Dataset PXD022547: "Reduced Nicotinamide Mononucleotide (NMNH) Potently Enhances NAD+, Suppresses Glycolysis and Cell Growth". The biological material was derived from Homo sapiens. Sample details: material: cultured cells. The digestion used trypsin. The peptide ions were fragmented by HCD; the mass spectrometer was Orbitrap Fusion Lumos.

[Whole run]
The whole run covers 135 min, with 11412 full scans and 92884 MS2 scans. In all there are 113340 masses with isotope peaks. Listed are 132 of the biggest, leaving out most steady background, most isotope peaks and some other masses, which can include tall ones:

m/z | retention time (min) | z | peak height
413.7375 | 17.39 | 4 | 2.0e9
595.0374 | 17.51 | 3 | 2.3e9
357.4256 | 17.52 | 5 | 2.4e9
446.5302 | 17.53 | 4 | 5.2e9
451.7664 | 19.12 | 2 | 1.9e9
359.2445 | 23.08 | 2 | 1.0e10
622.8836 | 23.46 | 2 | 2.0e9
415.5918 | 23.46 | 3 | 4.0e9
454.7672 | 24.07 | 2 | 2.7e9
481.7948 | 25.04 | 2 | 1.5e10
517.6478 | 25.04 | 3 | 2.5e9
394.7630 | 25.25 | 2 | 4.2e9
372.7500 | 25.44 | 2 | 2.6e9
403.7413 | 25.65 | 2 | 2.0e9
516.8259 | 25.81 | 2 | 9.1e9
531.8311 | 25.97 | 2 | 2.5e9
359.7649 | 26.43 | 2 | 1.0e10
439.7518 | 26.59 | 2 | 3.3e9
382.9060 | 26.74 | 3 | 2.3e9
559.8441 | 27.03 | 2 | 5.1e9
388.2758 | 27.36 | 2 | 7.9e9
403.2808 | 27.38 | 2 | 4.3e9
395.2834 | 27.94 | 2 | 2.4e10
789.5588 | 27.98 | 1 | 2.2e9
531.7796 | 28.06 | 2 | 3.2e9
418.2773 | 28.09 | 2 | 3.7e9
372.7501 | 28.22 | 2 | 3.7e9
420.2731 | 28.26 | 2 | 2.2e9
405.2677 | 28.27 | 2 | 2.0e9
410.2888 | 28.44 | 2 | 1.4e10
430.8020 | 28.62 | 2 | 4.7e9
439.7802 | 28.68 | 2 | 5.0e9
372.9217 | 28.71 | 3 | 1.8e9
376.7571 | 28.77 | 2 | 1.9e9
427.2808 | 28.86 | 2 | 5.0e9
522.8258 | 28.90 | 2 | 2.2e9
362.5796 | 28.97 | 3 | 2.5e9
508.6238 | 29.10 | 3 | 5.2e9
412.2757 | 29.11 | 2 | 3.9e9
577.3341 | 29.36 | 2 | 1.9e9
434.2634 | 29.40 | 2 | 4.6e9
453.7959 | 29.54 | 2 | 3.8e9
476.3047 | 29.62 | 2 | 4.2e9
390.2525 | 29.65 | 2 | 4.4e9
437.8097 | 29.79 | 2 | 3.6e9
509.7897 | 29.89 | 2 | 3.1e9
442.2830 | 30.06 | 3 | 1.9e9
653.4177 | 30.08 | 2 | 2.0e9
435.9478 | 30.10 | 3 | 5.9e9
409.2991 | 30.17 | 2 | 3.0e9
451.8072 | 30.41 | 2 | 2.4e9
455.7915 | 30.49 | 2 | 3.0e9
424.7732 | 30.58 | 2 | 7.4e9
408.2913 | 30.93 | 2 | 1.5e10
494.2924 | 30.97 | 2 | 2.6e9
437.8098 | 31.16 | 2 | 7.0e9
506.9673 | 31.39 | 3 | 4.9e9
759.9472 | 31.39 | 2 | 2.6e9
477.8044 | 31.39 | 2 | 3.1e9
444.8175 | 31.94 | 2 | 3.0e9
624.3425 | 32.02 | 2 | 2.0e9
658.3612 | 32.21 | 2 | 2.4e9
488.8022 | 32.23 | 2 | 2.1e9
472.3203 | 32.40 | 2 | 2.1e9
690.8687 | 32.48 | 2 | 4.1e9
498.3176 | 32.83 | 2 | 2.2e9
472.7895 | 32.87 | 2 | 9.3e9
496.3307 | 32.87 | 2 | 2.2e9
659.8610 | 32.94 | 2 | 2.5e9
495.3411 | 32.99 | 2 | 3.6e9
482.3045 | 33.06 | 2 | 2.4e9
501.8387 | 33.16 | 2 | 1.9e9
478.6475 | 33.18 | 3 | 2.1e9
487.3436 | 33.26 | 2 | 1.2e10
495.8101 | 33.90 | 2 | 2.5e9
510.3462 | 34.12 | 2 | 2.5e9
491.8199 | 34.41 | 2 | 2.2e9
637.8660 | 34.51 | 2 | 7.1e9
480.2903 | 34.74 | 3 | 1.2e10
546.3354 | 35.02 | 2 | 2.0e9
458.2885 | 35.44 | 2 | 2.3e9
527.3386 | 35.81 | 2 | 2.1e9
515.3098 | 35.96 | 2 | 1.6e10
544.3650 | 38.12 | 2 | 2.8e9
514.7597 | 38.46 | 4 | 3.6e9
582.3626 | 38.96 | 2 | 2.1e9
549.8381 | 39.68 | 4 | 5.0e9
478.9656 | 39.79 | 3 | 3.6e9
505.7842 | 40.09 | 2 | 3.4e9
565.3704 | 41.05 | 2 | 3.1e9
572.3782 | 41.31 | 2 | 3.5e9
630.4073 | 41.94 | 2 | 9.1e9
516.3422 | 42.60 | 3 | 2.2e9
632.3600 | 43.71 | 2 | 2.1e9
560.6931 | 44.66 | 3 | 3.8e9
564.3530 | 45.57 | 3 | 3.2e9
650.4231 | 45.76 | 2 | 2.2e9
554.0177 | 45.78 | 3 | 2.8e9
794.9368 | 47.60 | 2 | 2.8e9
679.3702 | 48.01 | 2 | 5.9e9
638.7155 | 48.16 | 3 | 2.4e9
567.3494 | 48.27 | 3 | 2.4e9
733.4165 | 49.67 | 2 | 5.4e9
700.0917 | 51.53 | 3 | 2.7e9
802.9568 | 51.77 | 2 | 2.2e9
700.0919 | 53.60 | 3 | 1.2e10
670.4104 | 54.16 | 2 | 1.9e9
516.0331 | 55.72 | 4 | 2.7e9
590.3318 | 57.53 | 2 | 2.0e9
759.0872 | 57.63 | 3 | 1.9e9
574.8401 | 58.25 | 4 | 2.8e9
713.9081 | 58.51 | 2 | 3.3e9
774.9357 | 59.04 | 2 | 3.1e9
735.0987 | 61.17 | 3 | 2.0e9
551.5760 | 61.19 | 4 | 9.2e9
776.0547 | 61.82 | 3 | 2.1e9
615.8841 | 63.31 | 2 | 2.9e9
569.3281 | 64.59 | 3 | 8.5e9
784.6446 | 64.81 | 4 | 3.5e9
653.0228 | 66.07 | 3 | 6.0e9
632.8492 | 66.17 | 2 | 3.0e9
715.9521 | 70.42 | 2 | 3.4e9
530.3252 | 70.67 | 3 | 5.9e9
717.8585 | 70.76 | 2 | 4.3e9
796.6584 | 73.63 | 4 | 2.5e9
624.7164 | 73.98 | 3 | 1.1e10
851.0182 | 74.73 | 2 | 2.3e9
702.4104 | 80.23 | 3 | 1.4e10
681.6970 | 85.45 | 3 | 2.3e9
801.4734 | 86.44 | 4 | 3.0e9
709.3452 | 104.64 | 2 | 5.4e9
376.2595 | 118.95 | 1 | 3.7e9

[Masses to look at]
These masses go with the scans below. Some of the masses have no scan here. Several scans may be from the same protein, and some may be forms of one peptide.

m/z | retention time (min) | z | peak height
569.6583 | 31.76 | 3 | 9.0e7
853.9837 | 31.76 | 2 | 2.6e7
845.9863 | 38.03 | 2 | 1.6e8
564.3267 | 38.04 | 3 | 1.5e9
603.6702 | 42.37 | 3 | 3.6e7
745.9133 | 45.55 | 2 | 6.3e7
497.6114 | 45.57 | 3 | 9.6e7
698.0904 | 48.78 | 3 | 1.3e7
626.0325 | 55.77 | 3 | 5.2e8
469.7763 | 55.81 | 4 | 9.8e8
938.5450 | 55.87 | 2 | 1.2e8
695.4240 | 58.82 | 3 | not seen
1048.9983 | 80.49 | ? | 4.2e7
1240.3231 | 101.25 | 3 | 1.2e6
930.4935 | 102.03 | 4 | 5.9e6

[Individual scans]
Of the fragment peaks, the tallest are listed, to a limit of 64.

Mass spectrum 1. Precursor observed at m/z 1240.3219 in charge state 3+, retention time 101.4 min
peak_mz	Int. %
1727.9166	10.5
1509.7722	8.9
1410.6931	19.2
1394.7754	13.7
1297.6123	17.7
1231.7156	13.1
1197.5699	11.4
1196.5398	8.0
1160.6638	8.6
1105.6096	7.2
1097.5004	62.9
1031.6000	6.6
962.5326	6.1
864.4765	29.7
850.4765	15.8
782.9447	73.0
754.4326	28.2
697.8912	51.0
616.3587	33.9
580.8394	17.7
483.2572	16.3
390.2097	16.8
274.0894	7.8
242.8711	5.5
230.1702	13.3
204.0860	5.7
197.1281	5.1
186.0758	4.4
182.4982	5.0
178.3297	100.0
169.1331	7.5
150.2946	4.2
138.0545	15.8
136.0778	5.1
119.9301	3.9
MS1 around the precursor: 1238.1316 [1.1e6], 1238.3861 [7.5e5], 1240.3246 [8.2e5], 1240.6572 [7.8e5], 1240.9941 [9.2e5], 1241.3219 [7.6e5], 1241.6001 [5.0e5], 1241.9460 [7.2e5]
Plausible peptides: {"(+229.16)-MK(+229.16)EIAEAYLGYPVTNAVITVPAYFNDSQR": "fairly confident"}
From: Heat shock 70 kDa protein 1A (HSPA1A, P0DMV8)
Peak identities: 782.94 b10^2, 1097.50 y9, 697.89 b8^2, 616.36 b7^2, 864.48 b11^2, 754.43 b9^2, 1410.69 y12, 1297.61 y11, 580.84 b6^2, 390.21 y3, 483.26 PVTNA internal, 1394.78 b8, 230.17 whole tag, 1231.72 b7, 1509.77 y13, 1160.66 b6, 169.13 PV-28 internal, 1105.61 b16^2, 962.53 b13^2, 197.13 PV internal, 136.08 Imm-Y

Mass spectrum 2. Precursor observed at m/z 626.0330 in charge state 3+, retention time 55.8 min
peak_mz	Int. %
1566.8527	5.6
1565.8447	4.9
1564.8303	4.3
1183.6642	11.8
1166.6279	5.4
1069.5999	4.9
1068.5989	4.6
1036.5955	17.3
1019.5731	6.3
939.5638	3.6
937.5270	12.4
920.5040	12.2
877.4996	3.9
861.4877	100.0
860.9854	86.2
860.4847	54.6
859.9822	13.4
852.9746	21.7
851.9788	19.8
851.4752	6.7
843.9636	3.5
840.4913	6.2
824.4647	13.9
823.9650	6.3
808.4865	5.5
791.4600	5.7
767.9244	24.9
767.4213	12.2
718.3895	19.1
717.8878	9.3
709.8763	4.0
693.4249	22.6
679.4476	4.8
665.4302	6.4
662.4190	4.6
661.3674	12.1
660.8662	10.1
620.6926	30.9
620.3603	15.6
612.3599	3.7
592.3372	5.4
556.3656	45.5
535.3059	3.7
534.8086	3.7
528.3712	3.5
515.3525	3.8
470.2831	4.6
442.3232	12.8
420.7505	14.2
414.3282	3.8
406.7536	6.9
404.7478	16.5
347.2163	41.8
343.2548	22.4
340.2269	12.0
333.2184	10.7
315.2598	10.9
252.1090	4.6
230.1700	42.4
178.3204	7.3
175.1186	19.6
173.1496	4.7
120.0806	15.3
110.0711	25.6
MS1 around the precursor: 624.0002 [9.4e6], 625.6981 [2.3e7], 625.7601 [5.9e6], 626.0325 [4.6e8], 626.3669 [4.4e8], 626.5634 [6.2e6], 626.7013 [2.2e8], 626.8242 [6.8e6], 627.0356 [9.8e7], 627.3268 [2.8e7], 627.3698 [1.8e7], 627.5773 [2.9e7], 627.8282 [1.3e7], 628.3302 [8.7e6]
Plausible peptides: {"(+229.16)-LVNHFVEEFK(+229.16)R": "confident"}
From: Heat shock 70 kDa protein 1A (HSPA1A, P0DMV8)
Peak identities: 556.37 b3, 230.17 whole tag, 347.22 b4^2, 620.69 p-17^3 isotope, 110.07 Imm-H, 693.42 b4, 343.25 b1, 175.12 y1, 1036.60 y6, 404.75 y4^2, 620.36 p-17^3, 120.08 Imm-F, 420.75 b5^2, 442.32 b2, 937.53 y5, 767.42 y10^2, 920.50 y5-17, 661.37 y8^2 isotope, 340.23 y3^2, 1183.66 y7, 315.26 a1, 660.87 y8^2, 717.89 y9^2, 665.43 a4, 1019.57 y6-17, 840.49 b5, 791.46 y4-17, 808.49 y4, 592.34 y7^2, 1166.63 y7-17, 1069.60 b7 isotope, 679.45 y3, 470.28 b6^2, 662.42 y3-17, 1068.60 b7, 252.11 NH internal, 414.33 a2, 515.35 y2-17, 535.31 b7^2 isotope, 534.81 b7^2, 939.56 b6, 528.37 a3

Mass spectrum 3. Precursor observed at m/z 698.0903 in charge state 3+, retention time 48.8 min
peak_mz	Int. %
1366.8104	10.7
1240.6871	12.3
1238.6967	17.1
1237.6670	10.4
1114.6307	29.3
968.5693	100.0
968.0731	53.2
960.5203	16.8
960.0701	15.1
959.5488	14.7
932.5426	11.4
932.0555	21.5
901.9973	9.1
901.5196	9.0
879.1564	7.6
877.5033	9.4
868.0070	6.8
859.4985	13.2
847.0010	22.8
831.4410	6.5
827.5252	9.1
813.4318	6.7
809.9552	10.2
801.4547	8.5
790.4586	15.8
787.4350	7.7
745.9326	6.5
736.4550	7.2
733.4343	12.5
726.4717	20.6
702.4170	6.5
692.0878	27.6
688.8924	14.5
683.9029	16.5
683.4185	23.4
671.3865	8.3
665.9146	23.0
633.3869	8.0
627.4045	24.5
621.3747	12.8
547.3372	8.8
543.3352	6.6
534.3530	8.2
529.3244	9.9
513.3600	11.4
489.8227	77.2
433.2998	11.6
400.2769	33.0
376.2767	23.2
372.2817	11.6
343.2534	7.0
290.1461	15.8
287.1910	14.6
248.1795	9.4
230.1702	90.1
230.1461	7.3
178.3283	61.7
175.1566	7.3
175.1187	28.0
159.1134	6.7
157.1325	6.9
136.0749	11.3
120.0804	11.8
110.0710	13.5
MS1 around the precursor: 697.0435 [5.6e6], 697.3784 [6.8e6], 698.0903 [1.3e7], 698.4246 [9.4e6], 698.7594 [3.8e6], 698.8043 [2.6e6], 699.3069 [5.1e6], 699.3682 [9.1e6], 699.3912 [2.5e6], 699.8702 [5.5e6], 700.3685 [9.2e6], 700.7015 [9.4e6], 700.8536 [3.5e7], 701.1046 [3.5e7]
Plausible peptides: {"(+229.16)-GILNVTATDK(+229.16)STGK(+229.16)": "confident"}
From: Heat shock 70 kDa protein 1A (HSPA1A, P0DMV8) (or a close relative)
Peak identities: 230.17 whole tag, 489.82 y5^2, 400.28 b2, 1114.63 b9, 692.09 p-18^3, 627.40 b4, 376.28 y1, 847.00 y12^2, 726.47 b5, 683.90 y9^2, 790.46 y11^2, 287.19 b1, 621.37 y4, 733.43 y10^2, 433.30 y2, 372.28 a2, 513.36 b3, 1366.81 y9, 827.53 b6, 547.34 y6^2, 534.35 y3, 633.39 y8^2, 736.46 b10^2

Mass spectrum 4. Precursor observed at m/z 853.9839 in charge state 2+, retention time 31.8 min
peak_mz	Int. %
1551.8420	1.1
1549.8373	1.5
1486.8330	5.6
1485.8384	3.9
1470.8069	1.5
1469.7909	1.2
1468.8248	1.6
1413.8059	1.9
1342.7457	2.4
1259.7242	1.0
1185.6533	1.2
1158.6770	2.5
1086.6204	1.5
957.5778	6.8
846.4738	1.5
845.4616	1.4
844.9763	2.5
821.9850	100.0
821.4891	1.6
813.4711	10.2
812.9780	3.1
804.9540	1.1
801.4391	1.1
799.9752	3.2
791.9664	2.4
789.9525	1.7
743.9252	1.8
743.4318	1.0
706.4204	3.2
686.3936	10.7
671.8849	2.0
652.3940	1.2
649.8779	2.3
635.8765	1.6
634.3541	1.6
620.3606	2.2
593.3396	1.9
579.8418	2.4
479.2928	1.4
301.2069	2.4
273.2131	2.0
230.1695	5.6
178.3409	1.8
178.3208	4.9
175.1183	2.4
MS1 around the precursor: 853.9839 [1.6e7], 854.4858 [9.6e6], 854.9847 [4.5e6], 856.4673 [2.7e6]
Plausible peptides: {"(+229.16)-AM(+15.99)TK(+229.16)DNNLLGR": "fairly confident"}
From: Heat shock 70 kDa protein 1A (HSPA1A, P0DMV8) (or a close relative)
Peak identities: 821.99 p-64^2, 686.39 y6, 957.58 b5-64, 230.17 whole tag, 844.98 p-18^2, 1158.68 y8, 579.84 y8^2, 175.12 y1, 301.21 b1, 273.21 a1, 845.46 p-17^2, 1185.65 b7-64, 1259.72 y9

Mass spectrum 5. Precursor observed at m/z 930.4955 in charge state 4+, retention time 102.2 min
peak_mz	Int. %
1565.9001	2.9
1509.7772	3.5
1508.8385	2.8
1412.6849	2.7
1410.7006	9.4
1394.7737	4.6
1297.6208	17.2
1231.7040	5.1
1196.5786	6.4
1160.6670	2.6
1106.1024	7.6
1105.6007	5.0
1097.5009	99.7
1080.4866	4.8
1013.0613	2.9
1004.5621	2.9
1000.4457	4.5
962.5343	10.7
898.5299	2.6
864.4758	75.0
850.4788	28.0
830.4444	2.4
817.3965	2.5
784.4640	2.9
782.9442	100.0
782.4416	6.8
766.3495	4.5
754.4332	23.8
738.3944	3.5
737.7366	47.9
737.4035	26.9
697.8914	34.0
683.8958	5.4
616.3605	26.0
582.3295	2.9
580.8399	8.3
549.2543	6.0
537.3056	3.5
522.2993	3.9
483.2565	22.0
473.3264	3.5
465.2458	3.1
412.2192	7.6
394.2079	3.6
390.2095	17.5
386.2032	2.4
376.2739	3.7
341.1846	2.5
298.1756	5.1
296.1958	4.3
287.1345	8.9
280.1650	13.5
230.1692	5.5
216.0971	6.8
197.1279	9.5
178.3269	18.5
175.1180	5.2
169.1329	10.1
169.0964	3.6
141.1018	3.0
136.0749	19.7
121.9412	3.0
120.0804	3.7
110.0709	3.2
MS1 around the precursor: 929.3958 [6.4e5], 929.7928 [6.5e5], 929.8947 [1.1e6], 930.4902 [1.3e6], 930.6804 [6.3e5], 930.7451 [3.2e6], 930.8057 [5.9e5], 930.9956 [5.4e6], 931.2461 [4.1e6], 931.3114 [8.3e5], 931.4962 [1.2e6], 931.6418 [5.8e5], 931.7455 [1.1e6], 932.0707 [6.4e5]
The same neutral mass as scan 1, at another charge. Shared peaks include that scan's b11^2, b13^2, b16^2, y3, y9, y11, y12 and y13.
Plausible peptides: {"(+229.16)-MK(+229.16)EIAEAYLGYPVTNAVITVPAYFNDSQR": "confident"}
From: Heat shock 70 kDa protein 1A (HSPA1A, P0DMV8)
Peak identities: 782.94 b10^2, 1097.50 y9, 864.48 b11^2, 697.89 b8^2, 616.36 b7^2, 754.43 b9^2, 483.26 PVTNA internal, 136.07 Imm-Y, 390.21 y3, 1297.62 y11, 280.17 PVT-18 internal, 962.53 b13^2, 169.13 PV-28 internal, 197.13 PV internal, 1410.70 y12, 287.13 TNA internal, 580.84 b6^2, 1106.10 b16^2 isotope, 412.22 PVTN internal, 216.10 TN internal, 1196.58 y10, 549.25 y9^2, 230.17 whole tag, 175.12 y1, 298.18 PVT internal, 1231.70 b7, 1105.60 b16^2, 1394.77 b8, 766.35 y6, 1000.45 y8, 120.08 Imm-F, 169.10 PA internal, 1509.78 y13, 141.10 PA-28 internal, 1013.06 b14^2, 1160.67 b6, 386.20 VTNA internal

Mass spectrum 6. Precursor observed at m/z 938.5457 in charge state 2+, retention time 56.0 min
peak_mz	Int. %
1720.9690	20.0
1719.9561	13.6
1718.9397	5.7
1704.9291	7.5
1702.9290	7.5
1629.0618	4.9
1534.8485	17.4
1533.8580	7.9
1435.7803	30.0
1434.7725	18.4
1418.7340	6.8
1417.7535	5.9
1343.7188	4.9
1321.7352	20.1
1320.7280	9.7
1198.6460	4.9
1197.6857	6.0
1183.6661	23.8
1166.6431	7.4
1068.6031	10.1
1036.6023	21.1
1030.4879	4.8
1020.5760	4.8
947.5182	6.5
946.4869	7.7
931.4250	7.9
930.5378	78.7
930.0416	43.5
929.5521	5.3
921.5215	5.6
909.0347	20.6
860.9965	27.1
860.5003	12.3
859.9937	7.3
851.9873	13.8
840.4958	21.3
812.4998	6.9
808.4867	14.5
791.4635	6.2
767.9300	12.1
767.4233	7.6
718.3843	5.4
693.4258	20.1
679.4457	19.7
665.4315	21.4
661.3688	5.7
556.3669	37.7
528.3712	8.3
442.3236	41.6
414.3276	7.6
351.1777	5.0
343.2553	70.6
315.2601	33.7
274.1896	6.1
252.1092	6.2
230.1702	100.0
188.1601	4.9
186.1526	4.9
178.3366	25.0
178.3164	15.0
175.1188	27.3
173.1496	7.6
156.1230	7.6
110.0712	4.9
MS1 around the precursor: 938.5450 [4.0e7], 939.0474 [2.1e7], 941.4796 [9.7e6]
Same neutral mass as scan 2, in a different charge state and at about the same time. The peaks in common include that scan's b5, b7, y1, y3, y4, y6, y7 and y10^2.
Plausible peptides: {"(+229.16)-LVNHFVEEFK(+229.16)R": "confident"}
From: Heat shock 70 kDa protein 1A (HSPA1A, P0DMV8)
Peak identities: 230.17 whole tag, 930.54 p-17^2 isotope, 343.26 b1, 930.04 p-17^2, 442.32 b2, 556.37 b3, 315.26 a1, 1435.78 y9 isotope, 175.12 y1, 1183.67 y7, 665.43 a4, 840.50 b5, 1036.60 y6, 693.43 b4, 679.45 y3, 1434.77 y9, 808.49 y4, 767.93 y10^2 isotope, 1068.60 b7, 1320.73 y8, 528.37 a3, 414.33 a2, 767.42 y10^2, 1166.64 y7-17, 812.50 a5, 791.46 y4-17, 252.11 NH internal, 1417.75 y9-17, 351.18 VNH internal, 110.07 Imm-H

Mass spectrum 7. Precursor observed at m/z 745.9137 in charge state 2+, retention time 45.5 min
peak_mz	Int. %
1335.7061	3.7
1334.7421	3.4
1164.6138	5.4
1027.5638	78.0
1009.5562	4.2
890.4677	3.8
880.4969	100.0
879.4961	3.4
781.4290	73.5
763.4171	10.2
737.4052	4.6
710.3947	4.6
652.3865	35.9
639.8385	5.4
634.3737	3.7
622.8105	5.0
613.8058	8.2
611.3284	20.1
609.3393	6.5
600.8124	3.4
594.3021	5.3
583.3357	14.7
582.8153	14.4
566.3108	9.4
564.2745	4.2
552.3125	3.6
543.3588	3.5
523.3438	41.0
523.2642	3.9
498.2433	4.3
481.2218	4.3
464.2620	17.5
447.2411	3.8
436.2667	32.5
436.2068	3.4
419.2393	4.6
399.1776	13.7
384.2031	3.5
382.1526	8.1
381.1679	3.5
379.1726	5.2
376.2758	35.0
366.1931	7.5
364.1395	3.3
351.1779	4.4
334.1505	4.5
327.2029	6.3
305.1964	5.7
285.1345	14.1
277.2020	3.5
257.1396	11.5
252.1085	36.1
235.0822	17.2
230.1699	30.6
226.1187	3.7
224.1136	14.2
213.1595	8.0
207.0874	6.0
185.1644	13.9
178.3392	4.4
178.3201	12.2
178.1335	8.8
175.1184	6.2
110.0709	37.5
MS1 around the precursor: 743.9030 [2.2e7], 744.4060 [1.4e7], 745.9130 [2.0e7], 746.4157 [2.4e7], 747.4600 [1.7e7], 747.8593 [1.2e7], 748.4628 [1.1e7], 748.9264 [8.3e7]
Plausible peptides: {"LVNHFVEEFK(+229.16)": "confident"}
From: Heat shock 70 kDa protein 1A (HSPA1A, P0DMV8)
Peak identities: 880.50 y5, 1027.56 y6, 781.43 y4, 523.34 y2, 110.07 Imm-H, 252.11 NH internal, 652.39 y3, 376.28 y1, 436.27 a4, 230.17 whole tag, 611.33 b5, 464.26 b4, 583.34 a5, 582.82 y7^2, 224.11 NH-28 internal, 285.13 HF internal, 185.16 a2, 399.18 NHF internal, 257.14 HF-28 internal, 763.42 y4-18, 213.16 b2, 327.20 b3, 639.84 y8^2, 1164.61 y7, 594.30 b5-17, 710.39 b6, 737.41 p-17^2, 351.18 VNH internal, 498.24 VNHF internal, 1009.56 y6-18, 634.37 y3-18, 384.20 HFV internal

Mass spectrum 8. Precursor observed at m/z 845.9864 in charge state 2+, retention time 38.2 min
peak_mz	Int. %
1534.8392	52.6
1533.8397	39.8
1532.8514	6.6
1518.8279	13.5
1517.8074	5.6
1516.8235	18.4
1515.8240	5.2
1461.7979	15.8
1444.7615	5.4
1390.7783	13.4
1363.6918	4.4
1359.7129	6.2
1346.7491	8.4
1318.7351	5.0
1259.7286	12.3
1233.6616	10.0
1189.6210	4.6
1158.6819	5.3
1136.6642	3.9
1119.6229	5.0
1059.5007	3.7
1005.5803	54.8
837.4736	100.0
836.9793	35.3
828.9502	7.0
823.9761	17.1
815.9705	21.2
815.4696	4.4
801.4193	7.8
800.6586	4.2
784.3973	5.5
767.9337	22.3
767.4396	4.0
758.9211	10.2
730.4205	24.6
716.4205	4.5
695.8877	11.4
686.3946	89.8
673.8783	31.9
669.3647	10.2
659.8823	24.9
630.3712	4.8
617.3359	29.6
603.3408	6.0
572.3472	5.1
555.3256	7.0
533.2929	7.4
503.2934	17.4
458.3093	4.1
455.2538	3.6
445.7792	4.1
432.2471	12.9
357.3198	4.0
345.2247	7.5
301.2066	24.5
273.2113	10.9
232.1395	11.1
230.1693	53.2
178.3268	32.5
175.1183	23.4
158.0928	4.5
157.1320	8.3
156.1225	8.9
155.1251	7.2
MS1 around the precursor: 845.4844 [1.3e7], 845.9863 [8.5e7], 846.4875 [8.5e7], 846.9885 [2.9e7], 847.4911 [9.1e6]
Compared with scan 4, this peptide measures about 15.99 Da lighter. Recurring here: scan 4's b1, y1, y6, y8 and y9.
Plausible peptides: {"(+229.16)-AMTK(+229.16)DNNLLGR": "confident"}
From: Heat shock 70 kDa protein 1A (HSPA1A, P0DMV8) (or a close relative)
Peak identities: 837.47 p-17^2, 686.39 y6, 1005.58 b5, 230.17 whole tag, 836.98 p-18^2, 673.88 b8^2, 617.34 b7^2, 730.42 b9^2, 301.21 b1, 175.12 y1, 503.29 b5^2, 1390.78 y10, 432.25 b2, 1259.73 y9, 695.89 y10^2, 232.14 y2, 273.21 a1, 669.36 y6-17, 1233.66 b7, 1346.75 b8, 801.42 y7, 345.22 y3, 533.29 b3, 555.33 y5-17, 784.40 y7-17, 1158.68 y8, 572.35 y5, 1119.62 b6, 630.37 y9^2, 158.09 y1-17, 458.31 y4

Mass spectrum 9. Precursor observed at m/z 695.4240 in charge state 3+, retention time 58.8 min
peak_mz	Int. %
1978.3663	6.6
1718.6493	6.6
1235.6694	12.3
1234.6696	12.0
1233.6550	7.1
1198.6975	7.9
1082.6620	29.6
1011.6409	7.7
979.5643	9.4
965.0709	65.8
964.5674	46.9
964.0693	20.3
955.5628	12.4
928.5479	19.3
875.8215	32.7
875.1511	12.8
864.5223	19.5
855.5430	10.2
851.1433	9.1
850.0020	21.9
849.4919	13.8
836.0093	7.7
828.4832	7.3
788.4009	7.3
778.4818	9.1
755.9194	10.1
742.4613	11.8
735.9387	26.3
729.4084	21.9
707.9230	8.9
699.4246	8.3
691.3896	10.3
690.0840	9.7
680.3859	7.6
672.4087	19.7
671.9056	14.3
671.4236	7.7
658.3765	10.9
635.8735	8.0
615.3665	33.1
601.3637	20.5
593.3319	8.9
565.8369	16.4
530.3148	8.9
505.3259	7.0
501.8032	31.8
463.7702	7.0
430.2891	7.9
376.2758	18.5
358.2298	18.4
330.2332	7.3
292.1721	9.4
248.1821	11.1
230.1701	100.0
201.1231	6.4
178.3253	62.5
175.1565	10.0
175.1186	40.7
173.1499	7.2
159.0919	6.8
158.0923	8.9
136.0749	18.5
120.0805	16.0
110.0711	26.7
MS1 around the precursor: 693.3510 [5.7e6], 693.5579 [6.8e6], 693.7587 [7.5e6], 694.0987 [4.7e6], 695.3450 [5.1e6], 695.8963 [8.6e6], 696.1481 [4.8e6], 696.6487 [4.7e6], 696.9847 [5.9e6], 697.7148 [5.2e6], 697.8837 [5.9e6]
Plausible peptides: {"(+229.16)-QATK(+229.16)DAGVIAGLNVLR": "confident"}
From: Heat shock 70 kDa protein 1A (HSPA1A, P0DMV8) (or a close relative)
Peak identities: 230.17 whole tag, 175.12 y1, 615.37 b8^2, 501.80 b5^2, 1082.66 y11, 735.94 b11^2, 672.41 b9^2 isotope, 358.23 b1, 565.84 b7^2, 671.91 b9^2, 849.49 b13^2, 955.56 b15^2, 742.46 y7, 855.54 y8, 530.31 b3, 158.09 y1-17, 1011.64 y10, 671.42 y6, 330.23 a1

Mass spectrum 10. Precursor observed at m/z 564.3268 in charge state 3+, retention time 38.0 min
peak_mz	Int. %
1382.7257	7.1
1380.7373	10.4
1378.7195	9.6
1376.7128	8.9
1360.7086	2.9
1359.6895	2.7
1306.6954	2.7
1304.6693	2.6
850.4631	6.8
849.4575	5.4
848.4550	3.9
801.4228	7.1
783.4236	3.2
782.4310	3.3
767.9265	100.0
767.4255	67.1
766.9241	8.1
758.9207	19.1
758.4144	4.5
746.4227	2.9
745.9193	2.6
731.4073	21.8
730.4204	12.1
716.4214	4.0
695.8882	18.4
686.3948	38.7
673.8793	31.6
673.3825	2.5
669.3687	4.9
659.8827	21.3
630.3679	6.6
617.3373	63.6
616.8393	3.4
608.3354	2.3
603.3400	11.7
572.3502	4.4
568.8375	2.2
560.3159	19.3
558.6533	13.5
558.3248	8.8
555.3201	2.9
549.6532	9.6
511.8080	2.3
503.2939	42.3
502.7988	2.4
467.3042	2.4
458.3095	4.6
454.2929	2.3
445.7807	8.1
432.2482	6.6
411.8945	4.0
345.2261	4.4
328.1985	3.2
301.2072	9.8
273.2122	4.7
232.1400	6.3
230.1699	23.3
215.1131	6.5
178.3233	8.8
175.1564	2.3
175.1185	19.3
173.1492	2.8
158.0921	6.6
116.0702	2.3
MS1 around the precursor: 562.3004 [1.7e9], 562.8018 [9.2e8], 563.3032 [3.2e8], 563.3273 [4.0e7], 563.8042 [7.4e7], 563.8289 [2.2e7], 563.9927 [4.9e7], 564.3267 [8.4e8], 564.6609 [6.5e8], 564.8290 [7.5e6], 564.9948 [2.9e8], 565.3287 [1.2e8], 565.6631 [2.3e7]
Same neutral mass as scan 8, at another charge and at about the same time. The peaks in common include scan 8's y2, y3, y4, y5, y6, y7, y9^2 and y10^2.
Plausible peptides: {"(+229.16)-AMTK(+229.16)DNNLLGR": "confident"}
From: Heat shock 70 kDa protein 1A (HSPA1A, P0DMV8) (or a close relative)
Peak identities: 617.34 b7^2, 503.29 b5^2, 686.39 y6, 673.88 b8^2, 230.17 whole tag, 560.32 b6^2, 175.12 y1, 695.89 y10^2, 558.65 p-17^3, 730.42 b9^2, 301.21 b1, 558.32 p-18^3, 445.78 b4^2, 801.42 y7, 432.25 b2, 158.09 y1-17, 630.37 y9^2, 215.11 y2-17, 232.14 y2, 669.37 y6-17, 273.21 a1, 458.31 y4, 572.35 y5, 345.23 y3, 328.20 y3-17, 555.32 y5-17, 608.34 b7-18^2

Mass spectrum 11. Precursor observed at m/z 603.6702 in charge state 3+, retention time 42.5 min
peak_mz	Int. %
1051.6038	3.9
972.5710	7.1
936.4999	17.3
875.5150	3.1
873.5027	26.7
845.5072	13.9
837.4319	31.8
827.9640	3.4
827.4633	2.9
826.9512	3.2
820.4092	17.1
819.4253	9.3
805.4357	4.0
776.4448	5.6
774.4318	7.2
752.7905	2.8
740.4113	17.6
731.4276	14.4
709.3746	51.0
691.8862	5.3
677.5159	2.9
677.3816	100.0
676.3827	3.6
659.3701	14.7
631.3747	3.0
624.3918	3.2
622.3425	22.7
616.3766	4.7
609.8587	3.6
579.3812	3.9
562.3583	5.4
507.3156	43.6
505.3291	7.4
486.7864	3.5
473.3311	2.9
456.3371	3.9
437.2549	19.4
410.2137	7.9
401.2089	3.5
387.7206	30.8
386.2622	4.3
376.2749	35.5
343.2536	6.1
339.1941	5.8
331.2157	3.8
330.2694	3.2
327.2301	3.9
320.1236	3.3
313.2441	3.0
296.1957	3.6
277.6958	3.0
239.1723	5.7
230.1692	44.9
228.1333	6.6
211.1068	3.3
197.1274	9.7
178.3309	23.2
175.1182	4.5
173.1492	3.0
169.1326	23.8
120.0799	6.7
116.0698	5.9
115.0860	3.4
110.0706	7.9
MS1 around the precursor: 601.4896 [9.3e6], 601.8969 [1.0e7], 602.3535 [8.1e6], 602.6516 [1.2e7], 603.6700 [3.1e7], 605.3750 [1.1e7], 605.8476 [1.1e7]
Plausible peptides: {"K(+229.16)FGDPVVQSDMK(+229.16)": "fairly confident", "(+229.16)-KFGDPVVQSDMK(+229.16)": "doubtful"}
From: Heat shock 70 kDa protein 1A (HSPA1A, P0DMV8)
Peak identities (top candidate): 677.38 b4, 709.37 y4, 230.17 whole tag, 507.32 y2, 376.27 y1, 837.43 y5, 387.72 b5^2, 873.50 b6, 169.13 PV-28 internal, 622.34 y3, 437.25 b6^2, 936.50 y6, 820.41 y5-17, 659.37 b4-18, 845.51 a6, 197.13 PV internal, 819.43 y5-18, 410.21 y5-18^2, 505.33 b2, 774.43 b5, 972.57 b7, 120.08 Imm-F, 228.13 VQ internal, 339.19 b4^2, 562.36 b3, 296.20 PVV internal, 486.79 b7^2, 320.12 FGD internal, 330.27 a1

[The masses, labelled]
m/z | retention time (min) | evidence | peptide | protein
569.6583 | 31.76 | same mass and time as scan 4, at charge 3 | (+229.16)-AM(+15.99)TK(+229.16)DNNLLGR | HSPA1A (or a close relative)
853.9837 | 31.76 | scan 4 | (+229.16)-AM(+15.99)TK(+229.16)DNNLLGR | HSPA1A (or a close relative)
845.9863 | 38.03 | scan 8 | (+229.16)-AMTK(+229.16)DNNLLGR | HSPA1A (or a close relative)
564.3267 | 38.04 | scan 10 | (+229.16)-AMTK(+229.16)DNNLLGR | HSPA1A (or a close relative)
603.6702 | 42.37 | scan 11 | K(+229.16)FGDPVVQSDMK(+229.16) (site uncertain) | HSPA1A
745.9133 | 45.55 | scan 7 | LVNHFVEEFK(+229.16) | HSPA1A
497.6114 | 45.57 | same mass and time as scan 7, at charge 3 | LVNHFVEEFK(+229.16) | HSPA1A
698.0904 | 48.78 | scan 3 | (+229.16)-GILNVTATDK(+229.16)STGK(+229.16) | HSPA1A (or a close relative)
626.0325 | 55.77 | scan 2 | (+229.16)-LVNHFVEEFK(+229.16)R | HSPA1A
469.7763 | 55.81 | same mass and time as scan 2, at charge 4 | (+229.16)-LVNHFVEEFK(+229.16)R | HSPA1A
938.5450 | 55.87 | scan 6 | (+229.16)-LVNHFVEEFK(+229.16)R | HSPA1A
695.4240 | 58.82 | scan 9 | (+229.16)-QATK(+229.16)DAGVIAGLNVLR | HSPA1A (or a close relative)
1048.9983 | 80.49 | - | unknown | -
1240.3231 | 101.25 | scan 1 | (+229.16)-MK(+229.16)EIAEAYLGYPVTNAVITVPAYFNDSQR | HSPA1A
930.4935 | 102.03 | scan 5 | (+229.16)-MK(+229.16)EIAEAYLGYPVTNAVITVPAYFNDSQR | HSPA1A

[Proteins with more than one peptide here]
- Scans 1, 2, 3, 4, 5, 6, 7, 8, 9, 10 and 11: 7 peptides of Heat shock 70 kDa protein 1A (HSPA1A, P0DMV8). These scans cover residues 77-88, 127-171, 237-247, 448-458 and 484-497 of its 641 residues. 3 of the peptides could also come from a close relative.